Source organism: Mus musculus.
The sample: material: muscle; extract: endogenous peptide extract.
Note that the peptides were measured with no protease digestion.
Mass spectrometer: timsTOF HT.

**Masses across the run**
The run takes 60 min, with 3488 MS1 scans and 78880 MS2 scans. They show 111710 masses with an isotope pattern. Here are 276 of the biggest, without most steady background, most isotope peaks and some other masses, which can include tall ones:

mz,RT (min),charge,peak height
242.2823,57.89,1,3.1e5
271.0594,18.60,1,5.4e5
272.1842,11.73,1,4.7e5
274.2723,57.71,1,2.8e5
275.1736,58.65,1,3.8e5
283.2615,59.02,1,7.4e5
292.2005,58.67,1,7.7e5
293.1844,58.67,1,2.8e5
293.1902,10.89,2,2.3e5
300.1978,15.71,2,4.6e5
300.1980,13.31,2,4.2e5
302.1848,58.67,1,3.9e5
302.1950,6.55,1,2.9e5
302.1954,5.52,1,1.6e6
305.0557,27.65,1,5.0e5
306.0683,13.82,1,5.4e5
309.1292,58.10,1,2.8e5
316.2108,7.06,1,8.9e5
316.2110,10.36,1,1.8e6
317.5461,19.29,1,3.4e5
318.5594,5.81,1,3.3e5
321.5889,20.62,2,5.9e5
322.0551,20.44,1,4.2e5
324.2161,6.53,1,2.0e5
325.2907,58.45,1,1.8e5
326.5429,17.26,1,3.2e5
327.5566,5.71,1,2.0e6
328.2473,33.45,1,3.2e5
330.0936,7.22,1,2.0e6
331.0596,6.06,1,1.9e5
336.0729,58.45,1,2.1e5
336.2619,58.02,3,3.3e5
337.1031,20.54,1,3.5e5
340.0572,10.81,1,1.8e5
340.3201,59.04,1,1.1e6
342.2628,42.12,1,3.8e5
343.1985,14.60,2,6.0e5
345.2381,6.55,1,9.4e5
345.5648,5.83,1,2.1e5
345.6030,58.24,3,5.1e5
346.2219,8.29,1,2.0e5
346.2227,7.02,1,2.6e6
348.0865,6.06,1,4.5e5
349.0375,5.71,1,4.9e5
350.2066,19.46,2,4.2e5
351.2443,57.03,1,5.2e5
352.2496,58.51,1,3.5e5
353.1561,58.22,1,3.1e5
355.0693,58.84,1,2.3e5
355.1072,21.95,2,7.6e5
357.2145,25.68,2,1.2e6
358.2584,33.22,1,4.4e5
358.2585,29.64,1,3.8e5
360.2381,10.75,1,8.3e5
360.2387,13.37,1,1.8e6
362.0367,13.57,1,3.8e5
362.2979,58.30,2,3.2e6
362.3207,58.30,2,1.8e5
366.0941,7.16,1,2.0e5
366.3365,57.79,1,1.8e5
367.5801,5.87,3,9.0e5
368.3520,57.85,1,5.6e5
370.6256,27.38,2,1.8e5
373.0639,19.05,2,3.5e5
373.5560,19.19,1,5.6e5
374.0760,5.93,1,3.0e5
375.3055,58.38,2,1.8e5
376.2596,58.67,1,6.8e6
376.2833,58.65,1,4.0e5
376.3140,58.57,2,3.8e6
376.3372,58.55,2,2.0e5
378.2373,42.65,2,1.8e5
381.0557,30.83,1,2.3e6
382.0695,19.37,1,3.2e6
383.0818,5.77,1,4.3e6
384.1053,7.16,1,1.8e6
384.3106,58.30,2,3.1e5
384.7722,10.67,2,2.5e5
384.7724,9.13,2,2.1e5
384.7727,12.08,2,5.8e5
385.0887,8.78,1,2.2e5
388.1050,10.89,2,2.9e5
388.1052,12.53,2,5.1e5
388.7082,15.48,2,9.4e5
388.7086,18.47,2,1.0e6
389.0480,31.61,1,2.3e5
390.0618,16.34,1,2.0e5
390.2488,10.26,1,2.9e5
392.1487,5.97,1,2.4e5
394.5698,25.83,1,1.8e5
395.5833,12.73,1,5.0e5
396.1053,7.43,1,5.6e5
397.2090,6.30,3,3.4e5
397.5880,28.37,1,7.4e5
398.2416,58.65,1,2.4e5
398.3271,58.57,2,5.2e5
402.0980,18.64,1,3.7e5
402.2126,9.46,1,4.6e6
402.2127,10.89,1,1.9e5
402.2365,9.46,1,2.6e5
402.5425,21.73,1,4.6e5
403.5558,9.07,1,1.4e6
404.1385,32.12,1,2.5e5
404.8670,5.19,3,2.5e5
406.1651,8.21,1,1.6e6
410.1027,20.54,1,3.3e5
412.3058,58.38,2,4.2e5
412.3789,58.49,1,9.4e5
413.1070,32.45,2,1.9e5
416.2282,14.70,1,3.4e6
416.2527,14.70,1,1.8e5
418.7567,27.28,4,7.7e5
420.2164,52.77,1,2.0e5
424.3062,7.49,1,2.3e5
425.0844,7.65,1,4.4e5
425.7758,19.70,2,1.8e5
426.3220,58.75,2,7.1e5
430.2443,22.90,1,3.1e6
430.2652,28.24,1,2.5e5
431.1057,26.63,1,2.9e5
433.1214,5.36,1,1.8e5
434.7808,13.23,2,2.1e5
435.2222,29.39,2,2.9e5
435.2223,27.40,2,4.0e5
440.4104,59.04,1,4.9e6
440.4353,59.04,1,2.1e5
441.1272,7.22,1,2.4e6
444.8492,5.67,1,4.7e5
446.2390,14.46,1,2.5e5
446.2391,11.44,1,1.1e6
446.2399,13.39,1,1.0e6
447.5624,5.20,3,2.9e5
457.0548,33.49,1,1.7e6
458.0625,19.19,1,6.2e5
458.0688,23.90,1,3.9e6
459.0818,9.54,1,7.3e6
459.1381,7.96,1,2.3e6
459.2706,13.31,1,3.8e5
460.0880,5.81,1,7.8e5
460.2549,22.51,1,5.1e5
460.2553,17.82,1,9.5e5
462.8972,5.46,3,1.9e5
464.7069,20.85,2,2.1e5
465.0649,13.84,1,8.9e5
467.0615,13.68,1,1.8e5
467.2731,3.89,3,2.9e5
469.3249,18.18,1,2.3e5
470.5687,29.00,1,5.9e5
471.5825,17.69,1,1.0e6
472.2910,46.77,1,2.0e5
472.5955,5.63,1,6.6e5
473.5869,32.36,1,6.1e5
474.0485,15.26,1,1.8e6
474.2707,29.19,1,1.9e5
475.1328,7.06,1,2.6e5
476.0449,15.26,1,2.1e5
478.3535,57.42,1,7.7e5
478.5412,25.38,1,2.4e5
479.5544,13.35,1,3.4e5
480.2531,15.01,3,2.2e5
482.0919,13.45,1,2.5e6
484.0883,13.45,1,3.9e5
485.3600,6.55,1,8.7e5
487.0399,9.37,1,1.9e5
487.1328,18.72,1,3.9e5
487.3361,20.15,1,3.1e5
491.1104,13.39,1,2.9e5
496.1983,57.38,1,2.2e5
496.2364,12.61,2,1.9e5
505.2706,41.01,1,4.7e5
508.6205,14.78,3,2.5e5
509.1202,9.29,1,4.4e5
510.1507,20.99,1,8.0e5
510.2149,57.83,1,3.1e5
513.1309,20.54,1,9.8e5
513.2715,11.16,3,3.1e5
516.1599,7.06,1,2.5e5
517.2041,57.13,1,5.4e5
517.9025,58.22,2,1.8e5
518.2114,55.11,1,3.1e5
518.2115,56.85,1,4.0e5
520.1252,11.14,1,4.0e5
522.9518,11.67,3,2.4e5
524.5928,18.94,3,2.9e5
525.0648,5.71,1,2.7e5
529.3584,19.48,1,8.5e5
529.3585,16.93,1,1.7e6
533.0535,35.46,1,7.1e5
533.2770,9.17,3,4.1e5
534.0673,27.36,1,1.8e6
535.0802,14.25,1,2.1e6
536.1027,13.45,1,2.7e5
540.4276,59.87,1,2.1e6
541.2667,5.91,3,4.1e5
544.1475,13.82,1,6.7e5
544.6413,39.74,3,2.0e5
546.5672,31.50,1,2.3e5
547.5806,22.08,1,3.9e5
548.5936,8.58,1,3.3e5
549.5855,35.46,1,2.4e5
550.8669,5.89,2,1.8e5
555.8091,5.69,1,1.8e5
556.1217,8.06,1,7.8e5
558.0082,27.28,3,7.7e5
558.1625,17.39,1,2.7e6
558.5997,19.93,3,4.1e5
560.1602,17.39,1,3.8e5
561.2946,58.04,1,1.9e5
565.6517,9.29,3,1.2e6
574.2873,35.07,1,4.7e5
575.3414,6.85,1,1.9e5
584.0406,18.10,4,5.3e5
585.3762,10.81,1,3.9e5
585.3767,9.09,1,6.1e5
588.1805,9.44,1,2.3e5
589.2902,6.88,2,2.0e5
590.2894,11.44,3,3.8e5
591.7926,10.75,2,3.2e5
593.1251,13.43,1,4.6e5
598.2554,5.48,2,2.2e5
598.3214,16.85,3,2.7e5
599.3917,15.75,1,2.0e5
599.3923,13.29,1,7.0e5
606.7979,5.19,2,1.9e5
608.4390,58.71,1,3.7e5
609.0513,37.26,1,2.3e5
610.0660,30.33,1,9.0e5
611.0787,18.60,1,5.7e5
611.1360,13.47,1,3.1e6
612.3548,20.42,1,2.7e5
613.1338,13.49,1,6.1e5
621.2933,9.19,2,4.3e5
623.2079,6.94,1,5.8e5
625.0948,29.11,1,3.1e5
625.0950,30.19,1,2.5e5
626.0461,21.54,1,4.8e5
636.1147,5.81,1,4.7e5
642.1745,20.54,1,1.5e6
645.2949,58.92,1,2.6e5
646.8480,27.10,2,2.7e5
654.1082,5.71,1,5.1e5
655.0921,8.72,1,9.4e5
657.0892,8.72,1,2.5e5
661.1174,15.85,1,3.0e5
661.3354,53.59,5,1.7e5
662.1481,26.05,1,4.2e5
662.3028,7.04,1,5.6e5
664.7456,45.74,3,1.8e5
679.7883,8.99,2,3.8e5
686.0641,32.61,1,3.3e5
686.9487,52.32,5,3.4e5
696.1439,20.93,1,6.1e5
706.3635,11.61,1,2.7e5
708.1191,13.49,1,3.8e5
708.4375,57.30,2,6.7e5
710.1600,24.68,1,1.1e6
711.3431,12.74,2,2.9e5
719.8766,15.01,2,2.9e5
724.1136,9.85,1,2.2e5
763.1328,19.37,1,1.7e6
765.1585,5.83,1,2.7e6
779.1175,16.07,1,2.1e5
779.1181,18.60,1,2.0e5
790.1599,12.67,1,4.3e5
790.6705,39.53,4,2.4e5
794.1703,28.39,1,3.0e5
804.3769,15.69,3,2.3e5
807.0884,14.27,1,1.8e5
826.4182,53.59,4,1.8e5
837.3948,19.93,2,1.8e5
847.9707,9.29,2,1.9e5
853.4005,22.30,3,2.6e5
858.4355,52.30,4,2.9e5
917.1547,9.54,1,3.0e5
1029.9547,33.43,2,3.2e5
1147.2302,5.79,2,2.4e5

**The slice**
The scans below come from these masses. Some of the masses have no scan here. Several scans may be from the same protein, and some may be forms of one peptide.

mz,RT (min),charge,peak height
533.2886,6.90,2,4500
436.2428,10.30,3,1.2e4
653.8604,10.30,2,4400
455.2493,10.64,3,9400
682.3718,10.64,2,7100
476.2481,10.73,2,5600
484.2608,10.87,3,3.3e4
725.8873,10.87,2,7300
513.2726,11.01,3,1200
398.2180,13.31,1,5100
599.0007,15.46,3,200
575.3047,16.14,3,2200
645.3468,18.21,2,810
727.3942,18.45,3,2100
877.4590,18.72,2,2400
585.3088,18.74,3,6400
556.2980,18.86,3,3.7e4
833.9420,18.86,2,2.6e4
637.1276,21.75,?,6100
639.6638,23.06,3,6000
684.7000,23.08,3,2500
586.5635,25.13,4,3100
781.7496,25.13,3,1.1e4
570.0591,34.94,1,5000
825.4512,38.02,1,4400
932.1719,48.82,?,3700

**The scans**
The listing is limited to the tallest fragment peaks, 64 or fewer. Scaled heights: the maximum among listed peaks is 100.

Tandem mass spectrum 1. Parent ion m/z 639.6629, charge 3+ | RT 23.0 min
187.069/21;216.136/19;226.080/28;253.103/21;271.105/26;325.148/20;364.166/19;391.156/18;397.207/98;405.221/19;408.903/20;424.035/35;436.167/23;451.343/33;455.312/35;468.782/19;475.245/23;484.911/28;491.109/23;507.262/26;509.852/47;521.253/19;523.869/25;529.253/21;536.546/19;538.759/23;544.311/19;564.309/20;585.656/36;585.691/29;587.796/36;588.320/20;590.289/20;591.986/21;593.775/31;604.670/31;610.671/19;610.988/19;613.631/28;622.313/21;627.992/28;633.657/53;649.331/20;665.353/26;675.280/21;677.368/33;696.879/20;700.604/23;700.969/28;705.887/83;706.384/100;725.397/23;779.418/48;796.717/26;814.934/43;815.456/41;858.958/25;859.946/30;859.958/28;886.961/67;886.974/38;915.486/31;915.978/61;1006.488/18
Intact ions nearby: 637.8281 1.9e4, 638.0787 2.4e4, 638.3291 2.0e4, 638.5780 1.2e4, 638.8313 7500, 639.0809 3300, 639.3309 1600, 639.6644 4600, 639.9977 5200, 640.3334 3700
Labelled peaks: y(13)^2 13C (706.384) | y(3) (397.207) | y(13)^2 (705.887) | y(17)^2 (886.961) | parent-18^3 (633.657) | y(14)^2 (779.418) | y(15)^2 (814.934) | b(13)-18^2 (587.796) | y(12)^2 (677.368) | y(18)^2 (915.486) | b(18)-17^2 (859.946) | b(4)-18 (271.105) | b(12)-17^2 (538.759) | y(6) (725.397) | b(8)-17 (675.280) | y(13)-18^2 (696.879) | b(11) (1006.488)
Proposed sequence: SGGSAFGQVKSSVSQIKSY (near certain)

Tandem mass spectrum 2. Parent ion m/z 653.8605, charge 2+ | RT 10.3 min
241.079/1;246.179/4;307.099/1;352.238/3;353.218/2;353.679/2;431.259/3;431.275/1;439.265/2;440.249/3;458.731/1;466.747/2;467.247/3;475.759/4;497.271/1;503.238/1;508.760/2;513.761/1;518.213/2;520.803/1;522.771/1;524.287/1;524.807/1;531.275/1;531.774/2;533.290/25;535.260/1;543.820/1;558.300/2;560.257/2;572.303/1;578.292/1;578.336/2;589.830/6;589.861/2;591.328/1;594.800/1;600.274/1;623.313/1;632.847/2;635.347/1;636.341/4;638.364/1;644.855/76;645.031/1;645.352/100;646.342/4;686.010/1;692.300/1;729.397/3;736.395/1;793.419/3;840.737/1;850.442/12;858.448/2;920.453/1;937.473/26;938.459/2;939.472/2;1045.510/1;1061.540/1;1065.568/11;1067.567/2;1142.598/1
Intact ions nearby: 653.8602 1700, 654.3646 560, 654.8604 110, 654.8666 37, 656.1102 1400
Labelled peaks: parent-17^2 (645.352) | parent-18^2 (644.855) | y(10) (937.473) | y(11)^2 (533.290) | y(9) (850.442) | y(11) (1065.568) | y(12)^2 (589.830) | y(2) (246.179) | b(3)-18 (352.238) | b(4)-17 (440.249) | b(8) (729.397) | y(8) (793.419) | b(10)^2 (467.247) | y(4) (431.259) | b(9)-18 (858.448) | b(3)-17 (353.218) | y(5) (578.336) | b(4)-18 (439.265) | b(10)-17^2 (458.731) | b(12)-17^2 (572.303) | y(10)-17 (920.453) | y(11)-18^2 (524.287) | b(5)-17 (497.271) | b(12)-18 (1142.598) | y(7) (736.395) | b(11) (1061.540) | b(11)^2 (531.275)
Proposed sequence: QLKSGGSAFGQVK (near certain)

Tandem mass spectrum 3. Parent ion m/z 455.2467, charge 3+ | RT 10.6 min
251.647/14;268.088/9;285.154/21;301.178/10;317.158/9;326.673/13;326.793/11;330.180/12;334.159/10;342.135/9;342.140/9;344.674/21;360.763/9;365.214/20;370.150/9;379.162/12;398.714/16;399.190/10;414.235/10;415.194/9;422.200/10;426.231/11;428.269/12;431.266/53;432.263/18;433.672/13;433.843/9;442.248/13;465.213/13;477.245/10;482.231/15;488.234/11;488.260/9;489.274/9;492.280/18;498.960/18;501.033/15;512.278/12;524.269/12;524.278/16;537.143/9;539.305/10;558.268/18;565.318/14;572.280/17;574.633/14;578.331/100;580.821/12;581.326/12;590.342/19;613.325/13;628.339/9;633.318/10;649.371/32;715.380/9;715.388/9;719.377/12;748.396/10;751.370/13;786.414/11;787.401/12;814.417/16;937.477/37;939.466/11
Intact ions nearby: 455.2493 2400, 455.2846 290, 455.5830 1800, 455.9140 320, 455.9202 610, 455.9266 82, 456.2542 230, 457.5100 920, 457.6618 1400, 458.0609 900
Against scan 2, the neutral mass is about 57.01 Da heavier. Shared peaks include that scan's y(4), y(5) and y(10). Moved by the same mass: that scan's b(8) to 786.414 (b(9) here).
Labelled peaks: y(5) (578.331) | y(4) (431.266) | y(10) (937.477) | y(6) (649.371) | y(11)-18^2 (524.278) | KSGG internal (330.180) | y(12)-18^2 (580.821) | y(12)-17^2 (581.326) | y(7)-17 (719.377) | b(9) (786.414) | y(4)-17 (414.235) | b(8) (715.380) | b(7) (628.339)
Proposed sequence: GQLKSGGSAFGQVK (very likely)

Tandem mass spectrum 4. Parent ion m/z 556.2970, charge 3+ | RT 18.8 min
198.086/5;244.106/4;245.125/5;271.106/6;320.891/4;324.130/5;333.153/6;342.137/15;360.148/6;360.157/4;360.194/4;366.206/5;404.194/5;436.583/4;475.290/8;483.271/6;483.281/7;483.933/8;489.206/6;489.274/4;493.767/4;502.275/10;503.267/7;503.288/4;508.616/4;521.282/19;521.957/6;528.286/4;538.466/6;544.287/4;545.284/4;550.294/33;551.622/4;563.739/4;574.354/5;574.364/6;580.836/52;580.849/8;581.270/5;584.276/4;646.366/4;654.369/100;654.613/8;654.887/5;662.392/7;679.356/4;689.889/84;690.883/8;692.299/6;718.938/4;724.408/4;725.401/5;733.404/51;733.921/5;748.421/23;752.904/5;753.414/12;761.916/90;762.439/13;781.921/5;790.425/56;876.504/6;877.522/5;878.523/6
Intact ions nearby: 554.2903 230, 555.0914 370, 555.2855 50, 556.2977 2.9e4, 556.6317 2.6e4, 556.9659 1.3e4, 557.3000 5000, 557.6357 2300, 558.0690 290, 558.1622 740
Relative to scan 1, the neutral mass is about 250.10 Da lighter. Moved by the same mass, divided by the ion's charge: that scan's y(6) to 475.290 (y(4) here), y(13)^2 to 580.836 (y(11)^2 here), y(14)^2 to 654.369 (y(12)^2 here), y(15)^2 to 689.889 (y(13)^2 here), y(17)^2 to 761.916 (y(15)^2 here).
Labelled peaks: y(12)^2 (654.369) | y(15)^2 (761.916) | y(13)^2 (689.889) | y(16)^2 (790.425) | y(11)^2 (580.836) | y(14)^2 (733.404) | parent-18^3 (550.294) | y(7) (748.421) | b(5)-18 (342.137) | y(4) (475.290) | b(4)-18 (271.106) | FGQ internal (333.153) | b(5) (360.148) | b(8) (692.299) | b(6)-18 (489.206) | y(15)-18^2 (752.904) | y(5) (574.354) | AFGQ internal (404.194) | y(14)^3 (489.274)
Proposed sequence: SGGSAFGQVKSSVSQIK (near certain)

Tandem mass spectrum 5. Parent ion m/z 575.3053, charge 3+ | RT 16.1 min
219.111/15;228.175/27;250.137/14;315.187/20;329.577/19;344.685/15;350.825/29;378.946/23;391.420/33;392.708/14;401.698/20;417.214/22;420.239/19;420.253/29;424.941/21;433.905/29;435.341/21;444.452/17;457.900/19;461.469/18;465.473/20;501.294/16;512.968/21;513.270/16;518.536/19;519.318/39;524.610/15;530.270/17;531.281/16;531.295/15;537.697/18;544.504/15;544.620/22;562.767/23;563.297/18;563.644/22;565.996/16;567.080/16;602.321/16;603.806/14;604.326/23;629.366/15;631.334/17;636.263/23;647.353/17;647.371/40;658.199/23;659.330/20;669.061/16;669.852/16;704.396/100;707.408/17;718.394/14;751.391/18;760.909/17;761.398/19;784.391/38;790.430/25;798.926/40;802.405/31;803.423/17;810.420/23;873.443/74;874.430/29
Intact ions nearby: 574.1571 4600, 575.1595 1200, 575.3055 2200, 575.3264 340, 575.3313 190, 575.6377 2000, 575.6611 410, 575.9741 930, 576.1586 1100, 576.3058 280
Labelled peaks: y(7) (704.396) | b(10) (873.443) | y(6) (647.371) | y(5) (519.318) | b(9)-18 (784.391) | b(9) (802.405) | y(16)^2 (790.430) | y(17)-17^2 (810.420) | y(6)-18^2 (315.187) | y(4) (420.239) | b(16)-18^2 (751.391) | b(12)-18^2 (530.270) | y(14)^2 (669.852) | y(5)-18 (501.294) | y(6)-18 (629.366) | b(9)-18^2 (392.708)
Proposed sequence: SGQLKSGGSAFGQVKSSV (very likely)

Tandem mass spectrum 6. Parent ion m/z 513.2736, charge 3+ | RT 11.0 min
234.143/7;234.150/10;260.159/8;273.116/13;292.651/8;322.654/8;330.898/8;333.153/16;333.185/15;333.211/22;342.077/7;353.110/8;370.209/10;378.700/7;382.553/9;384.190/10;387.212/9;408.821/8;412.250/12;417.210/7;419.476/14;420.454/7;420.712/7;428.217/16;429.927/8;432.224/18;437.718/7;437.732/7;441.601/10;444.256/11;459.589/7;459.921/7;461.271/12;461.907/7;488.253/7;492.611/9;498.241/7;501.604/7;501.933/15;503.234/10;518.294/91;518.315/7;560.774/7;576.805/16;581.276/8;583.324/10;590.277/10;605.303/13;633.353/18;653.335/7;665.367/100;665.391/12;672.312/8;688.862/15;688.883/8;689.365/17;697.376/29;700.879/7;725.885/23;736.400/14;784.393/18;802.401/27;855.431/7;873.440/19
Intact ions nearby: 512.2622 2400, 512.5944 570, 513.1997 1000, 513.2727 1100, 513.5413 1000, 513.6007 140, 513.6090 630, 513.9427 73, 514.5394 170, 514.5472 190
Relative to scan 5, this peptide measures about 186.10 Da lighter. Recurring here: that scan's b(9) and b(10). Shifted by that mass, divided by the ion's charge: scan 5's y(4) to 234.143 (y(2) here), y(6) to 461.271 (y(4) here), y(7) to 518.294 (y(5) here), y(14)^2 to 576.805 (y(12)^2 here), y(16)^2 to 697.376 (y(14)^2 here).
Labelled peaks: y(6) (665.367) | y(5) (518.294) | y(14)^2 (697.376) | b(9) (802.401) | y(15)^2 (725.885) | y(3) (333.211) | b(10) (873.440) | y(13)^2 (633.353) | FGQV internal (432.224) | b(9)-18 (784.393) | y(14)-17^2 13C (689.365) | FGQ internal (333.153) | y(12)^2 (576.805) | b(10)-18^2 (428.217) | y(6)^2 (333.185) | y(14)-17^2 (688.862) | y(7) (736.400) | b(3) (273.116) | y(4) (461.271) | b(6)-18 (583.324) | b(6)-17^2 (292.651) | y(2) (234.143) | b(10)-18 (855.431)
Proposed sequence: SGQLKSGGSAFGQVKS (near certain)

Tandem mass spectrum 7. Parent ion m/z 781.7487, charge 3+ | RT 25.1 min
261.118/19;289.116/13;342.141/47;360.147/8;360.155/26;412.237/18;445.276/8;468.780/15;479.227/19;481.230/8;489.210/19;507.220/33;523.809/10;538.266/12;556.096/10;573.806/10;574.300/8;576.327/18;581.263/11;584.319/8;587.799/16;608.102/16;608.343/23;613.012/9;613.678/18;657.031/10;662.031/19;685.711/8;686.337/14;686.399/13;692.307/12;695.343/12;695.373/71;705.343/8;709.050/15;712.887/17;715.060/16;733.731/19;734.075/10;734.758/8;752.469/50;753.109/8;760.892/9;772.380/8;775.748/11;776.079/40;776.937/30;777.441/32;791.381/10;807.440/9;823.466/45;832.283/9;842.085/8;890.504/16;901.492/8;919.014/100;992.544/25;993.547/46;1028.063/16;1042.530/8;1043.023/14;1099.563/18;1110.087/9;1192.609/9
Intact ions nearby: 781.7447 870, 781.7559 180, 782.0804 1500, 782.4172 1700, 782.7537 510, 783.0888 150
Relative to scan 1, this peptide measures about 426.26 Da heavier. Shifted by that mass, divided by the ion's charge: that scan's y(3) to 823.466 (y(7) here), y(12)^2 to 890.504 (y(16)^2 here), y(13)^2 to 919.014 (y(17)^2 here), y(14)^2 to 992.544 (y(18)^2 here), y(15)^2 to 1028.063 (y(19)^2 here).
Labelled peaks: y(17)^2 (919.014) | y(6) (695.373) | b(5)-18 (342.141) | y(7) (823.466) | parent-17^3 (776.079) | b(6) (507.220) | y(14)^2 13C (777.441) | y(14)^2 (776.937) | b(5) (360.155) | y(18)^2 (992.544) | y(5) (608.343) | a(6) (479.227) | a(4) (261.118) | b(6)-18 (489.210) | y(21)^3 (733.731) | y(10)^2 (576.327) | y(7)^2 (412.237) | y(13)^2 (712.887) | y(16)^2 (890.504) | y(19)^2 (1028.063) | b(13)-18^2 (587.799) | y(8)^2 (468.780) | b(21)^2 13C (1043.023) | b(4) (289.116) | b(12)-18^2 (538.266) | b(15)-18^2 (695.343) | b(8) (692.307) | parent-18^3 (775.748) | y(9)-18^2 (523.809) | b(9) (791.381) | b(13) (1192.609) | b(16)^2 (760.892) | b(21)^2 (1042.530) | y(4) (445.276)
Proposed sequence: SGGSAFGQVKSSVSQIKSYGQLK (near certain)

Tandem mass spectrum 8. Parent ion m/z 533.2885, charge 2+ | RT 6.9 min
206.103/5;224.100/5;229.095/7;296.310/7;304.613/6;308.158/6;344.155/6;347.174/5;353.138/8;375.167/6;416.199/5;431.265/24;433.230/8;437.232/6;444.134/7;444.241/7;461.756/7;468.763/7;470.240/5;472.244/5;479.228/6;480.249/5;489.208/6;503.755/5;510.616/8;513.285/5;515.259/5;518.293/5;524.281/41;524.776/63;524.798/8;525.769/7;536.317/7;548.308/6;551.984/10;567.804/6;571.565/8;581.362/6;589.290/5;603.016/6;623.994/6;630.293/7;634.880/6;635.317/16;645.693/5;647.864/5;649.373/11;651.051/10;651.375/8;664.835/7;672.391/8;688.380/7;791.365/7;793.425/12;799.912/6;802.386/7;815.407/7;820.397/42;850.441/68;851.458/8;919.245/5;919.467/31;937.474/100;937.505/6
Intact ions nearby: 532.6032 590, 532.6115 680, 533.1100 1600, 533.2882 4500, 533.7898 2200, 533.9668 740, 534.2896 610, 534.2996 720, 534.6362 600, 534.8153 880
Compared with scan 2, the neutral mass is about 241.14 Da lighter. Recurring here: scan 2's y(4), y(8), y(9) and y(10). Shifted by that mass: scan 2's b(11) to 820.397 (b(9) here).
Labelled peaks: y(10) (937.474) | y(9) (850.441) | parent-17^2 (524.776) | b(9) (820.397) | parent-18^2 (524.281) | b(10) (919.467) | y(4) (431.265) | b(7) (635.317) | y(8) (793.425) | y(6) (649.373) | b(9)-18 (802.386) | b(6)-18 (470.240)
Proposed sequence: KSGGSAFGQVK (near certain)

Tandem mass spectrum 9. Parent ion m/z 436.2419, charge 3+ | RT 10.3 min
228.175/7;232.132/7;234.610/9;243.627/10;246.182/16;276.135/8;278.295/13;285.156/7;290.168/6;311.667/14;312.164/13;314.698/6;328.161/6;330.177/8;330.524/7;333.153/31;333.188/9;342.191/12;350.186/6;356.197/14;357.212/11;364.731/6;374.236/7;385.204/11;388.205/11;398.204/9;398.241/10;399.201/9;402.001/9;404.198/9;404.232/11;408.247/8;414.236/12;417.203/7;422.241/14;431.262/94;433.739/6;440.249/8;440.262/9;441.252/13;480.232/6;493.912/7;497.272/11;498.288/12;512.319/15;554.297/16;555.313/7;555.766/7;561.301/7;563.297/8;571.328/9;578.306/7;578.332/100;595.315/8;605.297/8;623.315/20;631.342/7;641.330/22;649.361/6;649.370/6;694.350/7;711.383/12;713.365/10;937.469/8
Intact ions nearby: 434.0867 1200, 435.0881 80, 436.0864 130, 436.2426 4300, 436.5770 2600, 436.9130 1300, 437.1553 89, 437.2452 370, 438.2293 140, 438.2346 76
The same neutral mass as scan 2, in a different charge state and at about the same time. Recurring here: scan 2's y(2), y(4), y(5) and y(10).
Labelled peaks: y(5) (578.332) | y(4) (431.262) | b(7)-17 (641.330) | y(2) (246.182) | b(6)-17 (554.297) | b(8)-18^2 (356.197) | y(4)-17 (414.236) | b(8)-18 (711.383) | y(3)-17 (357.212) | y(8)-18^2 (388.205) | b(5)-17 (497.272) | AFGQ internal (404.198) | b(6) (571.328) | AFG internal (276.135) | y(10) (937.469) | KSGG internal (330.177) | b(4)-17 (440.249) | y(5)-17 (561.301) | GQV internal (285.156) | y(3) (374.236) | y(6) (649.370)
Proposed sequence: QLKSGGSAFGQVK (near certain)

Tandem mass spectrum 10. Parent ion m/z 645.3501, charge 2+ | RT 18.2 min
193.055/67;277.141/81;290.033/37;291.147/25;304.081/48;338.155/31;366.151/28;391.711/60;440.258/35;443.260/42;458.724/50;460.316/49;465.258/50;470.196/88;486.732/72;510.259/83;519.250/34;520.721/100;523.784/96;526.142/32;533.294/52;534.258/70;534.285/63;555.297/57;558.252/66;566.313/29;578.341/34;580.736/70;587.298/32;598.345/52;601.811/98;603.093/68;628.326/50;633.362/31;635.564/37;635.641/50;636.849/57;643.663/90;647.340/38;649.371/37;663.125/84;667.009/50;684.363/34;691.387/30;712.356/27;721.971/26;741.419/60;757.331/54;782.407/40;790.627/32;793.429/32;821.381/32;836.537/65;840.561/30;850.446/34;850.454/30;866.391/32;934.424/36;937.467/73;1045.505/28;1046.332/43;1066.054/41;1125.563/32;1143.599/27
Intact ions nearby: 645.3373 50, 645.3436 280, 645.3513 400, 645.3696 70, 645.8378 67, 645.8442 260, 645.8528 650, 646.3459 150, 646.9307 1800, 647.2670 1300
Against scan 9, this peptide measures about 17.02 Da lighter. Recurring here: that scan's y(5), y(6) and y(10).
Labelled peaks: y(10) (937.467) | parent-17^2 (636.849) | y(11)^2 (533.294) | b(10)^2 (458.724) | y(6) (649.371) | b(4) (440.258) | y(5) (578.341) | y(9) (850.446) | y(8) (793.429) | b(12)-18 (1125.563) | b(8) (712.356) | b(12) (1143.599)
Proposed sequence: (pyro)-QLKSGGSAFGQVK (very likely)

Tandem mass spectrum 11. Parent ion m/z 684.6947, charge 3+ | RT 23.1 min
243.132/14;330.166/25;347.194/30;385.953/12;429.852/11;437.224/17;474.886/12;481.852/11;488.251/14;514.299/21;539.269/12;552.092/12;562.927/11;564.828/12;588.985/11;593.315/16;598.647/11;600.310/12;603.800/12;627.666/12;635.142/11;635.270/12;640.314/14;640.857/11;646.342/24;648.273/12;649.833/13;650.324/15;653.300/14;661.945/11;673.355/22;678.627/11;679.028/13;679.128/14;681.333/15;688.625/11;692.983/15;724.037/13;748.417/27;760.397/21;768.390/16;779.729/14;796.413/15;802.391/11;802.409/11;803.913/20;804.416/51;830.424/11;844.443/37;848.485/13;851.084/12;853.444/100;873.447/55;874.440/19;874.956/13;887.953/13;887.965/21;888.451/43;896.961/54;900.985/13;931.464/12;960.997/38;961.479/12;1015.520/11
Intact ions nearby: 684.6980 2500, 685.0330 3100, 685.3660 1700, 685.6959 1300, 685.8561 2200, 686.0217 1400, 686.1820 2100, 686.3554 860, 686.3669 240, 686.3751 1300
Against scan 5, the neutral mass is about 328.17 Da heavier. The peaks in common include scan 5's b(9) and b(10). Moved by the same mass: scan 5's y(4) to 748.417 (y(7) here).
Labelled peaks: b(18)^2 (853.444) | b(10) (873.447) | b(19)^2 (896.961) | b(19)-17^2 (888.451) | b(20)^2 (960.997) | b(18)-18^2 (844.443) | y(3) (347.194) | y(7) (748.417) | y(3)-17 (330.166) | b(16)^2 (760.397) | b(5) (514.299) | b(17)^2 (803.913) | b(10)^2 (437.224) | y(2)-17 (243.132) | parent-17^3 (679.028) | b(19)-18^2 (887.953) | b(12)^2 (539.269) | b(9) (802.409)
Proposed sequence: SGQLKSGGSAFGQVKSSVSQI (near certain)

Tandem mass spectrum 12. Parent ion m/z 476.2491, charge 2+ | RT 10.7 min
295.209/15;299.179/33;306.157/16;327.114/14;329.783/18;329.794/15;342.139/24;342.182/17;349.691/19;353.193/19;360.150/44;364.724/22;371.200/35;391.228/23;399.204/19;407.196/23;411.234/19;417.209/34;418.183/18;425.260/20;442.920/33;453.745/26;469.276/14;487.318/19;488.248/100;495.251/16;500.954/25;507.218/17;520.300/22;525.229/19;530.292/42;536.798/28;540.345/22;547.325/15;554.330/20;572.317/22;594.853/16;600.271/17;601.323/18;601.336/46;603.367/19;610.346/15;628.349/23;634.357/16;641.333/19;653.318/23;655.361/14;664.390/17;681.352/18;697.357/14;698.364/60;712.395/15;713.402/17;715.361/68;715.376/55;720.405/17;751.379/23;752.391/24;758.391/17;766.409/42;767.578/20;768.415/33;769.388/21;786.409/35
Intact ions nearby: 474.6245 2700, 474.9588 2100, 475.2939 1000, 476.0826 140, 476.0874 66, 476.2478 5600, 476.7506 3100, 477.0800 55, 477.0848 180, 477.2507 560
Against scan 3, this peptide measures about 412.23 Da lighter. The peaks in common include scan 3's b(7), b(8) and b(9). Moved by the same mass: scan 3's y(10) to 525.229 (y(6) here).
Labelled peaks: b(8) (715.376) | y(8) (766.409) | b(9) (786.409) | b(7) (628.349) | y(7) (653.318) | b(9)-17 (769.388) | y(6) (525.229) | y(6)-18 (507.218) | b(7)-17^2 (306.157) | b(8)-18 (697.357)
Proposed sequence: GQLKSGGSAF (near certain)

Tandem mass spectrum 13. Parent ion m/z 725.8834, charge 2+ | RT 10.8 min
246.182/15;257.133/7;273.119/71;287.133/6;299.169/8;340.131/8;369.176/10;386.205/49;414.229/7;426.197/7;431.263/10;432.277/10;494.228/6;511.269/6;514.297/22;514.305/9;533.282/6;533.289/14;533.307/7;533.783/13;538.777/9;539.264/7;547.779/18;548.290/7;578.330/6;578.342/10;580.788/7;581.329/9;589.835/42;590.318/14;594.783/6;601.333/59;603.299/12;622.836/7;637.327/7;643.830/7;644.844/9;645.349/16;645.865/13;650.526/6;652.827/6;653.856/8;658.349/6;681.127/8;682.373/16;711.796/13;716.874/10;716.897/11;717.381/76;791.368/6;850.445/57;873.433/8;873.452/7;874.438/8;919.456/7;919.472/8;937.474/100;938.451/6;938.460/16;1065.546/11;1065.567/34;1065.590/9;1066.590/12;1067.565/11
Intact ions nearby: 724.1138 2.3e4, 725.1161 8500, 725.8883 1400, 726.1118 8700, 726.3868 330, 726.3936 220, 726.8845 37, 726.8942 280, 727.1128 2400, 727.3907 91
Relative to scan 3, the neutral mass is about 87.03 Da heavier. The peaks in common include scan 3's y(4), y(5) and y(10). Moved by the same mass: scan 3's b(9) to 873.433 (b(10) here).
Labelled peaks: y(10) (937.474) | parent-17^2 (717.381) | b(3) (273.119) | b(6) (601.333) | y(9) (850.445) | b(4) (386.205) | y(12)^2 (589.835) | y(11) (1065.567) | b(5) (514.297) | y(14)^2 (682.373) | y(13)-17^2 (645.349) | y(2) (246.182) | y(11)^2 (533.289) | b(13)^2 (603.299) | parent-18^2 (716.874) | b(4)-17 (369.176) | y(4) (431.263) | y(13)-18^2 (644.844) | y(13)^2 (653.856) | b(10) 13C (874.438) | GQL internal (299.169) | b(10) (873.433) | b(14)-18^2 (643.830) | y(10)-18 (919.456) | b(12)^2 (539.264) | y(4)-17 (414.229) | y(5) (578.330) | b(7) (658.349) | b(13)-17^2 (594.783) | b(14)^2 (652.827)
Proposed sequence: SGQLKSGGSAFGQVK (near certain)

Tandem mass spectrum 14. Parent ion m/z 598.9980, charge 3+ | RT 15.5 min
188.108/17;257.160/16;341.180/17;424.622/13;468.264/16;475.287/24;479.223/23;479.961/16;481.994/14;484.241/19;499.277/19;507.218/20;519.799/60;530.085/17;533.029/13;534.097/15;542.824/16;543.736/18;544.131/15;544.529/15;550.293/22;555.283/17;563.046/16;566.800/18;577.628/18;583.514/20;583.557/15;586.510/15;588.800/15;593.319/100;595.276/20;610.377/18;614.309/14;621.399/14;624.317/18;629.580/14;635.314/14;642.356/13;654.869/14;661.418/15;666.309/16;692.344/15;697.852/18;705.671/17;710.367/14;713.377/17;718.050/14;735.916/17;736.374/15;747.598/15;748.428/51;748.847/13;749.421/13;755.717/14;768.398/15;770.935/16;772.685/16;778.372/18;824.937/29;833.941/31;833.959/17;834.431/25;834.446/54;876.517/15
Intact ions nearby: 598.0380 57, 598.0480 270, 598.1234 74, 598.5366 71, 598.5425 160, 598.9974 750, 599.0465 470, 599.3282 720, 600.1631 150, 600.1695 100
Labelled peaks: parent-17^3 (593.319) | y(17)^2 13C (834.446) | y(7) (748.428) | y(17)^2 (833.941) | b(17)^2 (824.937) | y(4) (475.287) | y(8) (876.517) | b(16)^2 (768.398) | b(8) (692.344) | b(7) (635.314)
Proposed sequence: KSGGSAFGQVKSSVSQIK (very likely)

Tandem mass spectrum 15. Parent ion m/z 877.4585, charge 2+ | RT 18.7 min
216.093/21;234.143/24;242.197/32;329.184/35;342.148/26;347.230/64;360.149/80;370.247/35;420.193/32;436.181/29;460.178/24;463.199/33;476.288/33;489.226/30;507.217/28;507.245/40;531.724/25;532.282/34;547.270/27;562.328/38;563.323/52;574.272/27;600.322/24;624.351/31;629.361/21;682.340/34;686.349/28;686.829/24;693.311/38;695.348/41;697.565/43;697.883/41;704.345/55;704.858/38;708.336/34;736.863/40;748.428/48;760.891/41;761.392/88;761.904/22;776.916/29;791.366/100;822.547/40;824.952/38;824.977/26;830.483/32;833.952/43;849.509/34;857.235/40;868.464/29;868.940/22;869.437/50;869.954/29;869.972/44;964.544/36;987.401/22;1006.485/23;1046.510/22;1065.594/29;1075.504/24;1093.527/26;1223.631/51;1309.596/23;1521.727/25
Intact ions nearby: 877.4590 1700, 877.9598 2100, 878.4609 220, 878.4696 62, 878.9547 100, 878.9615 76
Relative to scan 4, this peptide measures about 87.03 Da heavier. The peaks in common include that scan's b(5). Shifted by that mass, divided by the ion's charge: that scan's y(4) to 562.328 (y(5) here), y(11)^2 to 624.351 (y(12)^2 here), y(12)^2 to 697.883 (y(13)^2 here), y(14)^2 to 776.916 (y(15)^2 here), y(16)^2 to 833.952 (y(17)^2 here).
Labelled peaks: b(9) (791.366) | b(5) (360.149) | y(3) (347.230) | b(15)^2 (704.345) | y(7) (748.428) | y(17)^2 (833.952) | y(13)^2 (697.883) | b(16)^2 (760.891) | b(15)-18^2 (695.348) | b(17)^2 (824.952) | y(5) (562.328) | QIK internal (370.247) | SQI internal (329.184) | y(12)^2 (624.351) | parent-18^2 (868.464) | y(15)^2 (776.916) | b(6) (507.217) | b(12)^2 (547.270) | b(5)-18 (342.148) | b(12) (1093.527) | b(12)-18 (1075.504) | y(2) (234.143) | b(11) (1006.485) | parent-17^2 (868.940)
Proposed sequence: SGGSAFGQVKSSVSQIKS (near certain)

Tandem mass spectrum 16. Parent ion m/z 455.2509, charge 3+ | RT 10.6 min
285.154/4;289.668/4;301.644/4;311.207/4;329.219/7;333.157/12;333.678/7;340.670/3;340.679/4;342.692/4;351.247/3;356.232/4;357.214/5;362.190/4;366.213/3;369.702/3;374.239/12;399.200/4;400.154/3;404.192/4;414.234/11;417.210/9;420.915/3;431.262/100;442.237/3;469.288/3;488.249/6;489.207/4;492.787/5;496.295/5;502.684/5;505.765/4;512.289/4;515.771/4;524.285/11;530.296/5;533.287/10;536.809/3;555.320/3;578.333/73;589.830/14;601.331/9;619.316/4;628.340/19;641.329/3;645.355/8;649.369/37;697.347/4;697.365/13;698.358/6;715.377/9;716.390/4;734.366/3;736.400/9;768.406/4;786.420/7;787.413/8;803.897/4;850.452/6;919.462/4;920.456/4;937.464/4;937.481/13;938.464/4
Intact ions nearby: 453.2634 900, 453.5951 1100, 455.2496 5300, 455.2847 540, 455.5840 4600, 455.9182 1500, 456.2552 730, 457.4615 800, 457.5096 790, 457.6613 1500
Same precursor as scan 3 and at about the same time. The peaks in common include scan 3's b(7), b(8), b(9), y(4), y(5), y(6) and y(10).
Labelled peaks: y(4) (431.262) | y(5) (578.333) | y(6) (649.369) | b(7) (628.340) | y(12)^2 (589.830) | y(10) (937.481) | b(8)-18 (697.365) | y(3) (374.239) | FGQ internal (333.157) | y(4)-17 (414.234) | y(11)-18^2 (524.285) | y(11)^2 (533.287) | y(7) (736.400) | y(9)-17^2 (417.210) | b(8) (715.377) | y(13)-17^2 (645.355) | b(9) (786.420) | LKS internal (329.219) | b(8)-17 (698.358) | y(9) (850.452) | y(3)-17 (357.214) | b(5)-18 (496.295) | LKS-18 internal (311.207) | b(9)-18 (768.406) | GQV internal (285.154) | y(10)-17 (920.456) | AFGQ internal (404.192) | y(10)-18 (919.462) | y(3)-18 (356.232) | y(5)^2 (289.668)
Proposed sequence: GQLKSGGSAFGQVK (near certain)

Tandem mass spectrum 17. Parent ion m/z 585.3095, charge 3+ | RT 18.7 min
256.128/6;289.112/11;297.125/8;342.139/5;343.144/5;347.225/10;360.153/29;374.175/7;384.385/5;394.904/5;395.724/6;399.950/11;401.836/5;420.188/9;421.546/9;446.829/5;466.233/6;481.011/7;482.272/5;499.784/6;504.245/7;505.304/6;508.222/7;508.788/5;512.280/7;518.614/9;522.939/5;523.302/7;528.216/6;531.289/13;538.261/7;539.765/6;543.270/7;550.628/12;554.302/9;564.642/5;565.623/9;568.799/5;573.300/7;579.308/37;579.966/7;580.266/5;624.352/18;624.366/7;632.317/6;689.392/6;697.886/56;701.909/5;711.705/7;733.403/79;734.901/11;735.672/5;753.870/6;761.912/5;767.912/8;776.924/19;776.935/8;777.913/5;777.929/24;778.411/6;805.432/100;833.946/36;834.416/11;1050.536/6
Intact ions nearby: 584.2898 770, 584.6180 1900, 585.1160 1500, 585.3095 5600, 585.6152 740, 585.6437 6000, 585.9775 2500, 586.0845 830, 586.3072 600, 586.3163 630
Same neutral mass as scan 15, in a different charge state and at about the same time. Recurring here: that scan's b(5), y(3), y(12)^2, y(13)^2, y(15)^2 and y(17)^2.
Labelled peaks: y(16)^2 (805.432) | y(14)^2 (733.403) | y(13)^2 (697.886) | parent-18^3 (579.308) | y(17)^2 (833.946) | b(5) (360.153) | y(15)^2 (776.924) | y(12)^2 (624.352) | b(4) (289.112) | y(3) (347.225) | y(15)-18^2 (767.912) | y(10)-17^2 (523.302) | b(12)-18^2 (538.261) | b(5)-18 (342.139) | y(9)^2 (482.272)
Proposed sequence: SGGSAFGQVKSSVSQIKS (very likely)

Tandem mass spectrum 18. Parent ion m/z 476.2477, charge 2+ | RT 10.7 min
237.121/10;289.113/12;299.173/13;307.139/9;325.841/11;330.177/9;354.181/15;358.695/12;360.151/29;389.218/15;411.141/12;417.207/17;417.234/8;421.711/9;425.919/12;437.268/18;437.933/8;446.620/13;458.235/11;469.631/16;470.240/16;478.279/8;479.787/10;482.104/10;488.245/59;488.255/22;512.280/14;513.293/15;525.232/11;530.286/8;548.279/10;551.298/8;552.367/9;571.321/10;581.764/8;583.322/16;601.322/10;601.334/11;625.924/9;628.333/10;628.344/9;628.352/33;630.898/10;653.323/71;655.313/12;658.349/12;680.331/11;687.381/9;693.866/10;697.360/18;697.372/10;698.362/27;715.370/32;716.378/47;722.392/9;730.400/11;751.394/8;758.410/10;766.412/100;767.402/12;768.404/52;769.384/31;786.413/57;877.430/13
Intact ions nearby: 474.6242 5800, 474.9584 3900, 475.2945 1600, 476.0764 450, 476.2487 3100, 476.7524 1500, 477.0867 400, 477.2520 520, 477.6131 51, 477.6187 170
The same precursor as scan 12 and at about the same time. Shared peaks include that scan's b(7), b(8), b(9), y(6), y(7) and y(8).
Labelled peaks: y(8) (766.412) | y(7) (653.323) | b(9) (786.413) | b(9)-18 (768.404) | b(8) (715.370) | b(9)-17 (769.384) | b(8)-18 (697.360) | b(3) (299.173) | SGGS internal (289.113) | y(6) (525.232) | y(2) (237.121) | b(6) (571.321) | b(7) (628.344) | KSGG internal (330.177) | a(8) (687.381)
Proposed sequence: GQLKSGGSAF (near certain)

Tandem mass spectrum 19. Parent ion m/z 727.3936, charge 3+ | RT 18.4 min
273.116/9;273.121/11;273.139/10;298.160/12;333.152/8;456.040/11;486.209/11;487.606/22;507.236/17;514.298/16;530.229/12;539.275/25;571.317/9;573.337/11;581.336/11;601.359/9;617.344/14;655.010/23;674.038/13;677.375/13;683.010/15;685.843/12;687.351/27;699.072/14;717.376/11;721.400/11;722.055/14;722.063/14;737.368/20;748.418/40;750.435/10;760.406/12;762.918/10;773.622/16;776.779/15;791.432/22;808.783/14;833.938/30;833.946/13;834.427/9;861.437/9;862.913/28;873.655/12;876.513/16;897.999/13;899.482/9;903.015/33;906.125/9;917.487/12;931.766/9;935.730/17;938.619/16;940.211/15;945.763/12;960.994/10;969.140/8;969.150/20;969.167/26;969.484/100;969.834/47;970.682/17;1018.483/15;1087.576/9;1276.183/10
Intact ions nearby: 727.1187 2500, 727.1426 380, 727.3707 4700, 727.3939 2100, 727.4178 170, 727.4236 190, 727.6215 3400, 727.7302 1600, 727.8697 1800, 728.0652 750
Relative to scan 11, this peptide measures about 128.10 Da heavier. Shared peaks include scan 11's b(5), b(12)^2, b(16)^2 and b(20)^2. Moved by the same mass: that scan's y(7) to 876.513 (y(8) here).
Labelled peaks: y(7) (748.418) | y(17)^2 (833.938) | b(12)^2 (539.275) | b(5) (514.298) | y(8) (876.513) | y(18)^2 (897.999) | b(16)^2 (760.406) | parent-18^3 (721.400) | b(3) (273.121) | b(20)^2 (960.994)
Proposed sequence: SGQLKSGGSAFGQVKSSVSQIK (very likely)

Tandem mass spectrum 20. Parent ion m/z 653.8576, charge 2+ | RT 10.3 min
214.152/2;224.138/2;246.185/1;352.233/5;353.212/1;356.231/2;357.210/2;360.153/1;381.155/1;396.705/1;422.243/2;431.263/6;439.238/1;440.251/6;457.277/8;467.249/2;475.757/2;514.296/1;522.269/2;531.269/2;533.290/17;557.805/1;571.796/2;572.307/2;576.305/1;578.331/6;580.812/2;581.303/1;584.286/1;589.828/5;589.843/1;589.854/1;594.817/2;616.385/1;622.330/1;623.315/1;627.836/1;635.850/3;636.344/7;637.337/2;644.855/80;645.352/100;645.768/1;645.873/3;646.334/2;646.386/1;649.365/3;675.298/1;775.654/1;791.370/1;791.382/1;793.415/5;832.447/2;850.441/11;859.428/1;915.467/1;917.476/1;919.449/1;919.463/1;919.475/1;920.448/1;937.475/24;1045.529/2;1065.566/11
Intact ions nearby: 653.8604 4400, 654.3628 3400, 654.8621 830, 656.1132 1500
The same neutral mass as scan 9, in a different charge state and at about the same time. Shared peaks include that scan's y(2), y(4), y(5), y(6) and y(10).
Labelled peaks: parent-17^2 (645.352) | parent-18^2 (644.855) | y(10) (937.475) | y(11)^2 (533.290) | y(9) (850.441) | y(11) (1065.566) | b(4) (457.277) | y(4) (431.263) | y(5) (578.331) | b(4)-17 (440.251) | y(8) (793.415) | b(3)-18 (352.233) | y(12)^2 (589.828) | y(6) (649.365) | b(2)-18 (224.138) | y(3)-18 (356.231) | a(2) (214.152) | b(12)-18^2 (571.796) | b(11)-18^2 (522.269) | b(11)^2 (531.269) | y(3)-17 (357.210) | b(12)^2 (580.812) | y(9)-18 (832.447) | b(10)^2 (467.249) | b(9)-17 (859.428) | y(2) (246.185) | b(10)-18 (915.467) | b(5) (514.296) | b(3)-17 (353.212) | y(10)-18 (919.463) | y(10)-17 (920.448)
Proposed sequence: QLKSGGSAFGQVK (near certain)

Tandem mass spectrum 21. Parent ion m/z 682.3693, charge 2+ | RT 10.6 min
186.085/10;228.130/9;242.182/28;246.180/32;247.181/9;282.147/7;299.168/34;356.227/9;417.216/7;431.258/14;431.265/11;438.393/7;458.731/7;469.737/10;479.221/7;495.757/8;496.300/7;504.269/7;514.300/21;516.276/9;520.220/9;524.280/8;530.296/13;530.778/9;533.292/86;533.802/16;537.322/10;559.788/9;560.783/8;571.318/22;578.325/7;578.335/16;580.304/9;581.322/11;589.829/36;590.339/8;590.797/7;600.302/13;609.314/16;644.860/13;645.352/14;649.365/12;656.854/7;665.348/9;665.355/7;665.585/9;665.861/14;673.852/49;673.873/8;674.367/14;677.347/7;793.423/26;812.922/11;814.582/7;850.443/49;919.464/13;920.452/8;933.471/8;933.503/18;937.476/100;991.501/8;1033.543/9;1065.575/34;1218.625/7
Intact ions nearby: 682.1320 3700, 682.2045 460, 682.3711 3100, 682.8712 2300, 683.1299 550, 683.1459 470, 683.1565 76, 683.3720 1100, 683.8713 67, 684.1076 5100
Same neutral mass as scan 3, in a different charge state and at about the same time. The peaks in common include that scan's y(4), y(5), y(6) and y(10).
Labelled peaks: y(10) (937.476) | y(11)^2 (533.292) | parent-17^2 (673.852) | y(9) (850.443) | y(12)^2 (589.829) | b(3) (299.168) | y(11) (1065.575) | y(2) (246.180) | y(8) (793.423) | b(6) (571.318) | b(5) (514.300) | b(13)^2 (609.314) | y(13)-17^2 (645.352) | y(4) (431.258) | b(13)-18^2 (600.302) | y(10)-18 (919.464) | y(13)-18^2 (644.860) | y(6) (649.365) | y(12)-17^2 (581.322) | b(2) (186.085) | b(12)^2 (559.788) | y(2) 13C (247.181) | y(3)-18 (356.227) | b(11)^2 (495.757) | b(10) (933.471) | y(11)-18^2 (524.280) | y(10)-17 (920.452) | y(5) (578.325) | b(3)-17 (282.147) | y(9)-17^2 (417.216) | b(10)-17^2 (458.731)
Proposed sequence: GQLKSGGSAFGQVK (near certain)

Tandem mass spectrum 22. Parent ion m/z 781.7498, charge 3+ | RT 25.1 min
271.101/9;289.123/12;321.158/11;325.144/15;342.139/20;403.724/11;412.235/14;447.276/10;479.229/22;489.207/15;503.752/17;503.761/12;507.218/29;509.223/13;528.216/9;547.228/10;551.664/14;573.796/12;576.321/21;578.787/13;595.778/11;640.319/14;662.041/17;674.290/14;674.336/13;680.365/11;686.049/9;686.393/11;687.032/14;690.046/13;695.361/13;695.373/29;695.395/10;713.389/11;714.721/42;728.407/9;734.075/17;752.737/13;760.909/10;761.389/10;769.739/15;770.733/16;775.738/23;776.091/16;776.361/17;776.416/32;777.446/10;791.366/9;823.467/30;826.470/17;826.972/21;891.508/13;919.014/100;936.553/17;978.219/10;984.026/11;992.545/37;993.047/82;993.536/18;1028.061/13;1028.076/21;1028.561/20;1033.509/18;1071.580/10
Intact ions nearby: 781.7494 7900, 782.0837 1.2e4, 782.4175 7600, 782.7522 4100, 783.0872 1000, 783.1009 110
Same precursor as scan 7 and at about the same time. Recurring here: scan 7's b(9), y(6), y(7), y(7)^2, y(10)^2, y(17)^2, y(18)^2 and y(19)^2.
Labelled peaks: y(17)^2 (919.014) | y(18)^2 13C (993.047) | y(20)^3 (714.721) | y(18)^2 (992.545) | y(7) (823.467) | y(6) (695.373) | b(6) (507.218) | parent-18^3 (775.738) | y(10)^2 (576.321) | y(15)^2 13C (826.972) | y(19)^2 13C (1028.561) | b(5)-18 (342.139) | b(21)-18^2 (1033.509) | b(11)^2 (503.752) | y(15)^2 (826.470) | y(8) (936.553) | b(6)-18 (489.207) | b(14)^2 (640.319) | y(7)^2 (412.235) | b(8)-18 (674.290) | y(19)^2 (1028.061) | y(22)^3 (752.737) | y(7)-17^2 (403.724) | y(18)-17^2 (984.026) | y(20)^2 (1071.580) | b(4)-18 (271.101) | b(9) (791.366)
Proposed sequence: SGGSAFGQVKSSVSQIKSYGQLK (near certain)

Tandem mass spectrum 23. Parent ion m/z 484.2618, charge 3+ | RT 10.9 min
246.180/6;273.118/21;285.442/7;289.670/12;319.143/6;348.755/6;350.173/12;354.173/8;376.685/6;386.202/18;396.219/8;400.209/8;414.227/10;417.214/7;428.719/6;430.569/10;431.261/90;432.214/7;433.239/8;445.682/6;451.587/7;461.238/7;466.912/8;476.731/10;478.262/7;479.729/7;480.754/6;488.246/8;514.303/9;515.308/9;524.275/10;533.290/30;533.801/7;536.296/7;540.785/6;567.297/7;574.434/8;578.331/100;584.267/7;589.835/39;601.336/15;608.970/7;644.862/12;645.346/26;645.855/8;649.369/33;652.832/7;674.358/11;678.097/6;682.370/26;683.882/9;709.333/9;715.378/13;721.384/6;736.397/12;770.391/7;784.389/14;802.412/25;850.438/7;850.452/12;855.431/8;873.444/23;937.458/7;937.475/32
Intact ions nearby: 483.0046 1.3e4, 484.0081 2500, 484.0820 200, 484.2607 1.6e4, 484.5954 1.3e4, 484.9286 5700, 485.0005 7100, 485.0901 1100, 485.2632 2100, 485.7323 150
The same neutral mass as scan 13, at another charge and at about the same time. Shared peaks include scan 13's y(2), y(4), y(5), y(9), y(10), y(11)^2, y(12)^2 and y(14)^2.
Labelled peaks: y(5) (578.331) | y(4) (431.261) | y(12)^2 (589.835) | y(6) (649.369) | y(10) (937.475) | y(11)^2 (533.290) | y(14)^2 (682.370) | y(13)-17^2 (645.346) | b(9) (802.412) | b(10) (873.444) | b(3) (273.118) | b(4) (386.202) | b(6) (601.336) | b(9)-18 (784.389) | b(8) (715.378) | y(7) (736.397) | y(5)^2 (289.670) | y(13)-18^2 (644.862) | y(4)-17 (414.227) | y(11)-18^2 (524.275) | b(5) (514.303) | b(10)-18 (855.431) | y(9) (850.438) | y(9)-17^2 (417.214) | parent-18^3 (478.262) | b(14)^2 (652.832) | b(10)-17^2 (428.719) | y(2) (246.180)
Proposed sequence: SGQLKSGGSAFGQVK (near certain)

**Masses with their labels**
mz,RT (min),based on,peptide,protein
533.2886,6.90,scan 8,KSGGSAFGQVK,Semg1
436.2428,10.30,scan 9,QLKSGGSAFGQVK,Semg1
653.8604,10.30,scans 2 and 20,QLKSGGSAFGQVK,Semg1
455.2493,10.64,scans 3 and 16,GQLKSGGSAFGQVK,Semg1
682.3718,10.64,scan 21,GQLKSGGSAFGQVK,Semg1
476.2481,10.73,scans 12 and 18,GQLKSGGSAF,Semg1
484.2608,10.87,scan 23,SGQLKSGGSAFGQVK,Semg1
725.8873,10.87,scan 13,SGQLKSGGSAFGQVK,Semg1
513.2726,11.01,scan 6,SGQLKSGGSAFGQVKS,Semg1
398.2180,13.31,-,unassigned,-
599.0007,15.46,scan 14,KSGGSAFGQVKSSVSQIK,Semg1
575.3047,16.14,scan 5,SGQLKSGGSAFGQVKSSV,Semg1
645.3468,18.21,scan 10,(pyro)-QLKSGGSAFGQVK,Semg1
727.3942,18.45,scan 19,SGQLKSGGSAFGQVKSSVSQIK,Semg1
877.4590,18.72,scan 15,SGGSAFGQVKSSVSQIKS,Semg1
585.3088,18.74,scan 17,SGGSAFGQVKSSVSQIKS,Semg1
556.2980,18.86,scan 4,SGGSAFGQVKSSVSQIK,Semg1
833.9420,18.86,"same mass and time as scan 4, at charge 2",SGGSAFGQVKSSVSQIK,Semg1
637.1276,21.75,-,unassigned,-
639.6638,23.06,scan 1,SGGSAFGQVKSSVSQIKSY,Semg1
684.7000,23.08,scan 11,SGQLKSGGSAFGQVKSSVSQI,Semg1
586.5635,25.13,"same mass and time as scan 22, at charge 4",SGGSAFGQVKSSVSQIKSYGQLK,Semg1
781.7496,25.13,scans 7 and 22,SGGSAFGQVKSSVSQIKSYGQLK,Semg1
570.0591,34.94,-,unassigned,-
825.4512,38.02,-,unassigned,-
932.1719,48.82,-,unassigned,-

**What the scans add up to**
- Scans 1, 2, 3, 4, 5, 6, 7, 8, 9, 10, 11, 12, 13, 14, 15, 16, 17, 18, 19, 20, 21, 22 and 23: 14 peptides of Svs2 protein (Semg1, Q3B802). These scans cover residues 121-148 of its 409 residues.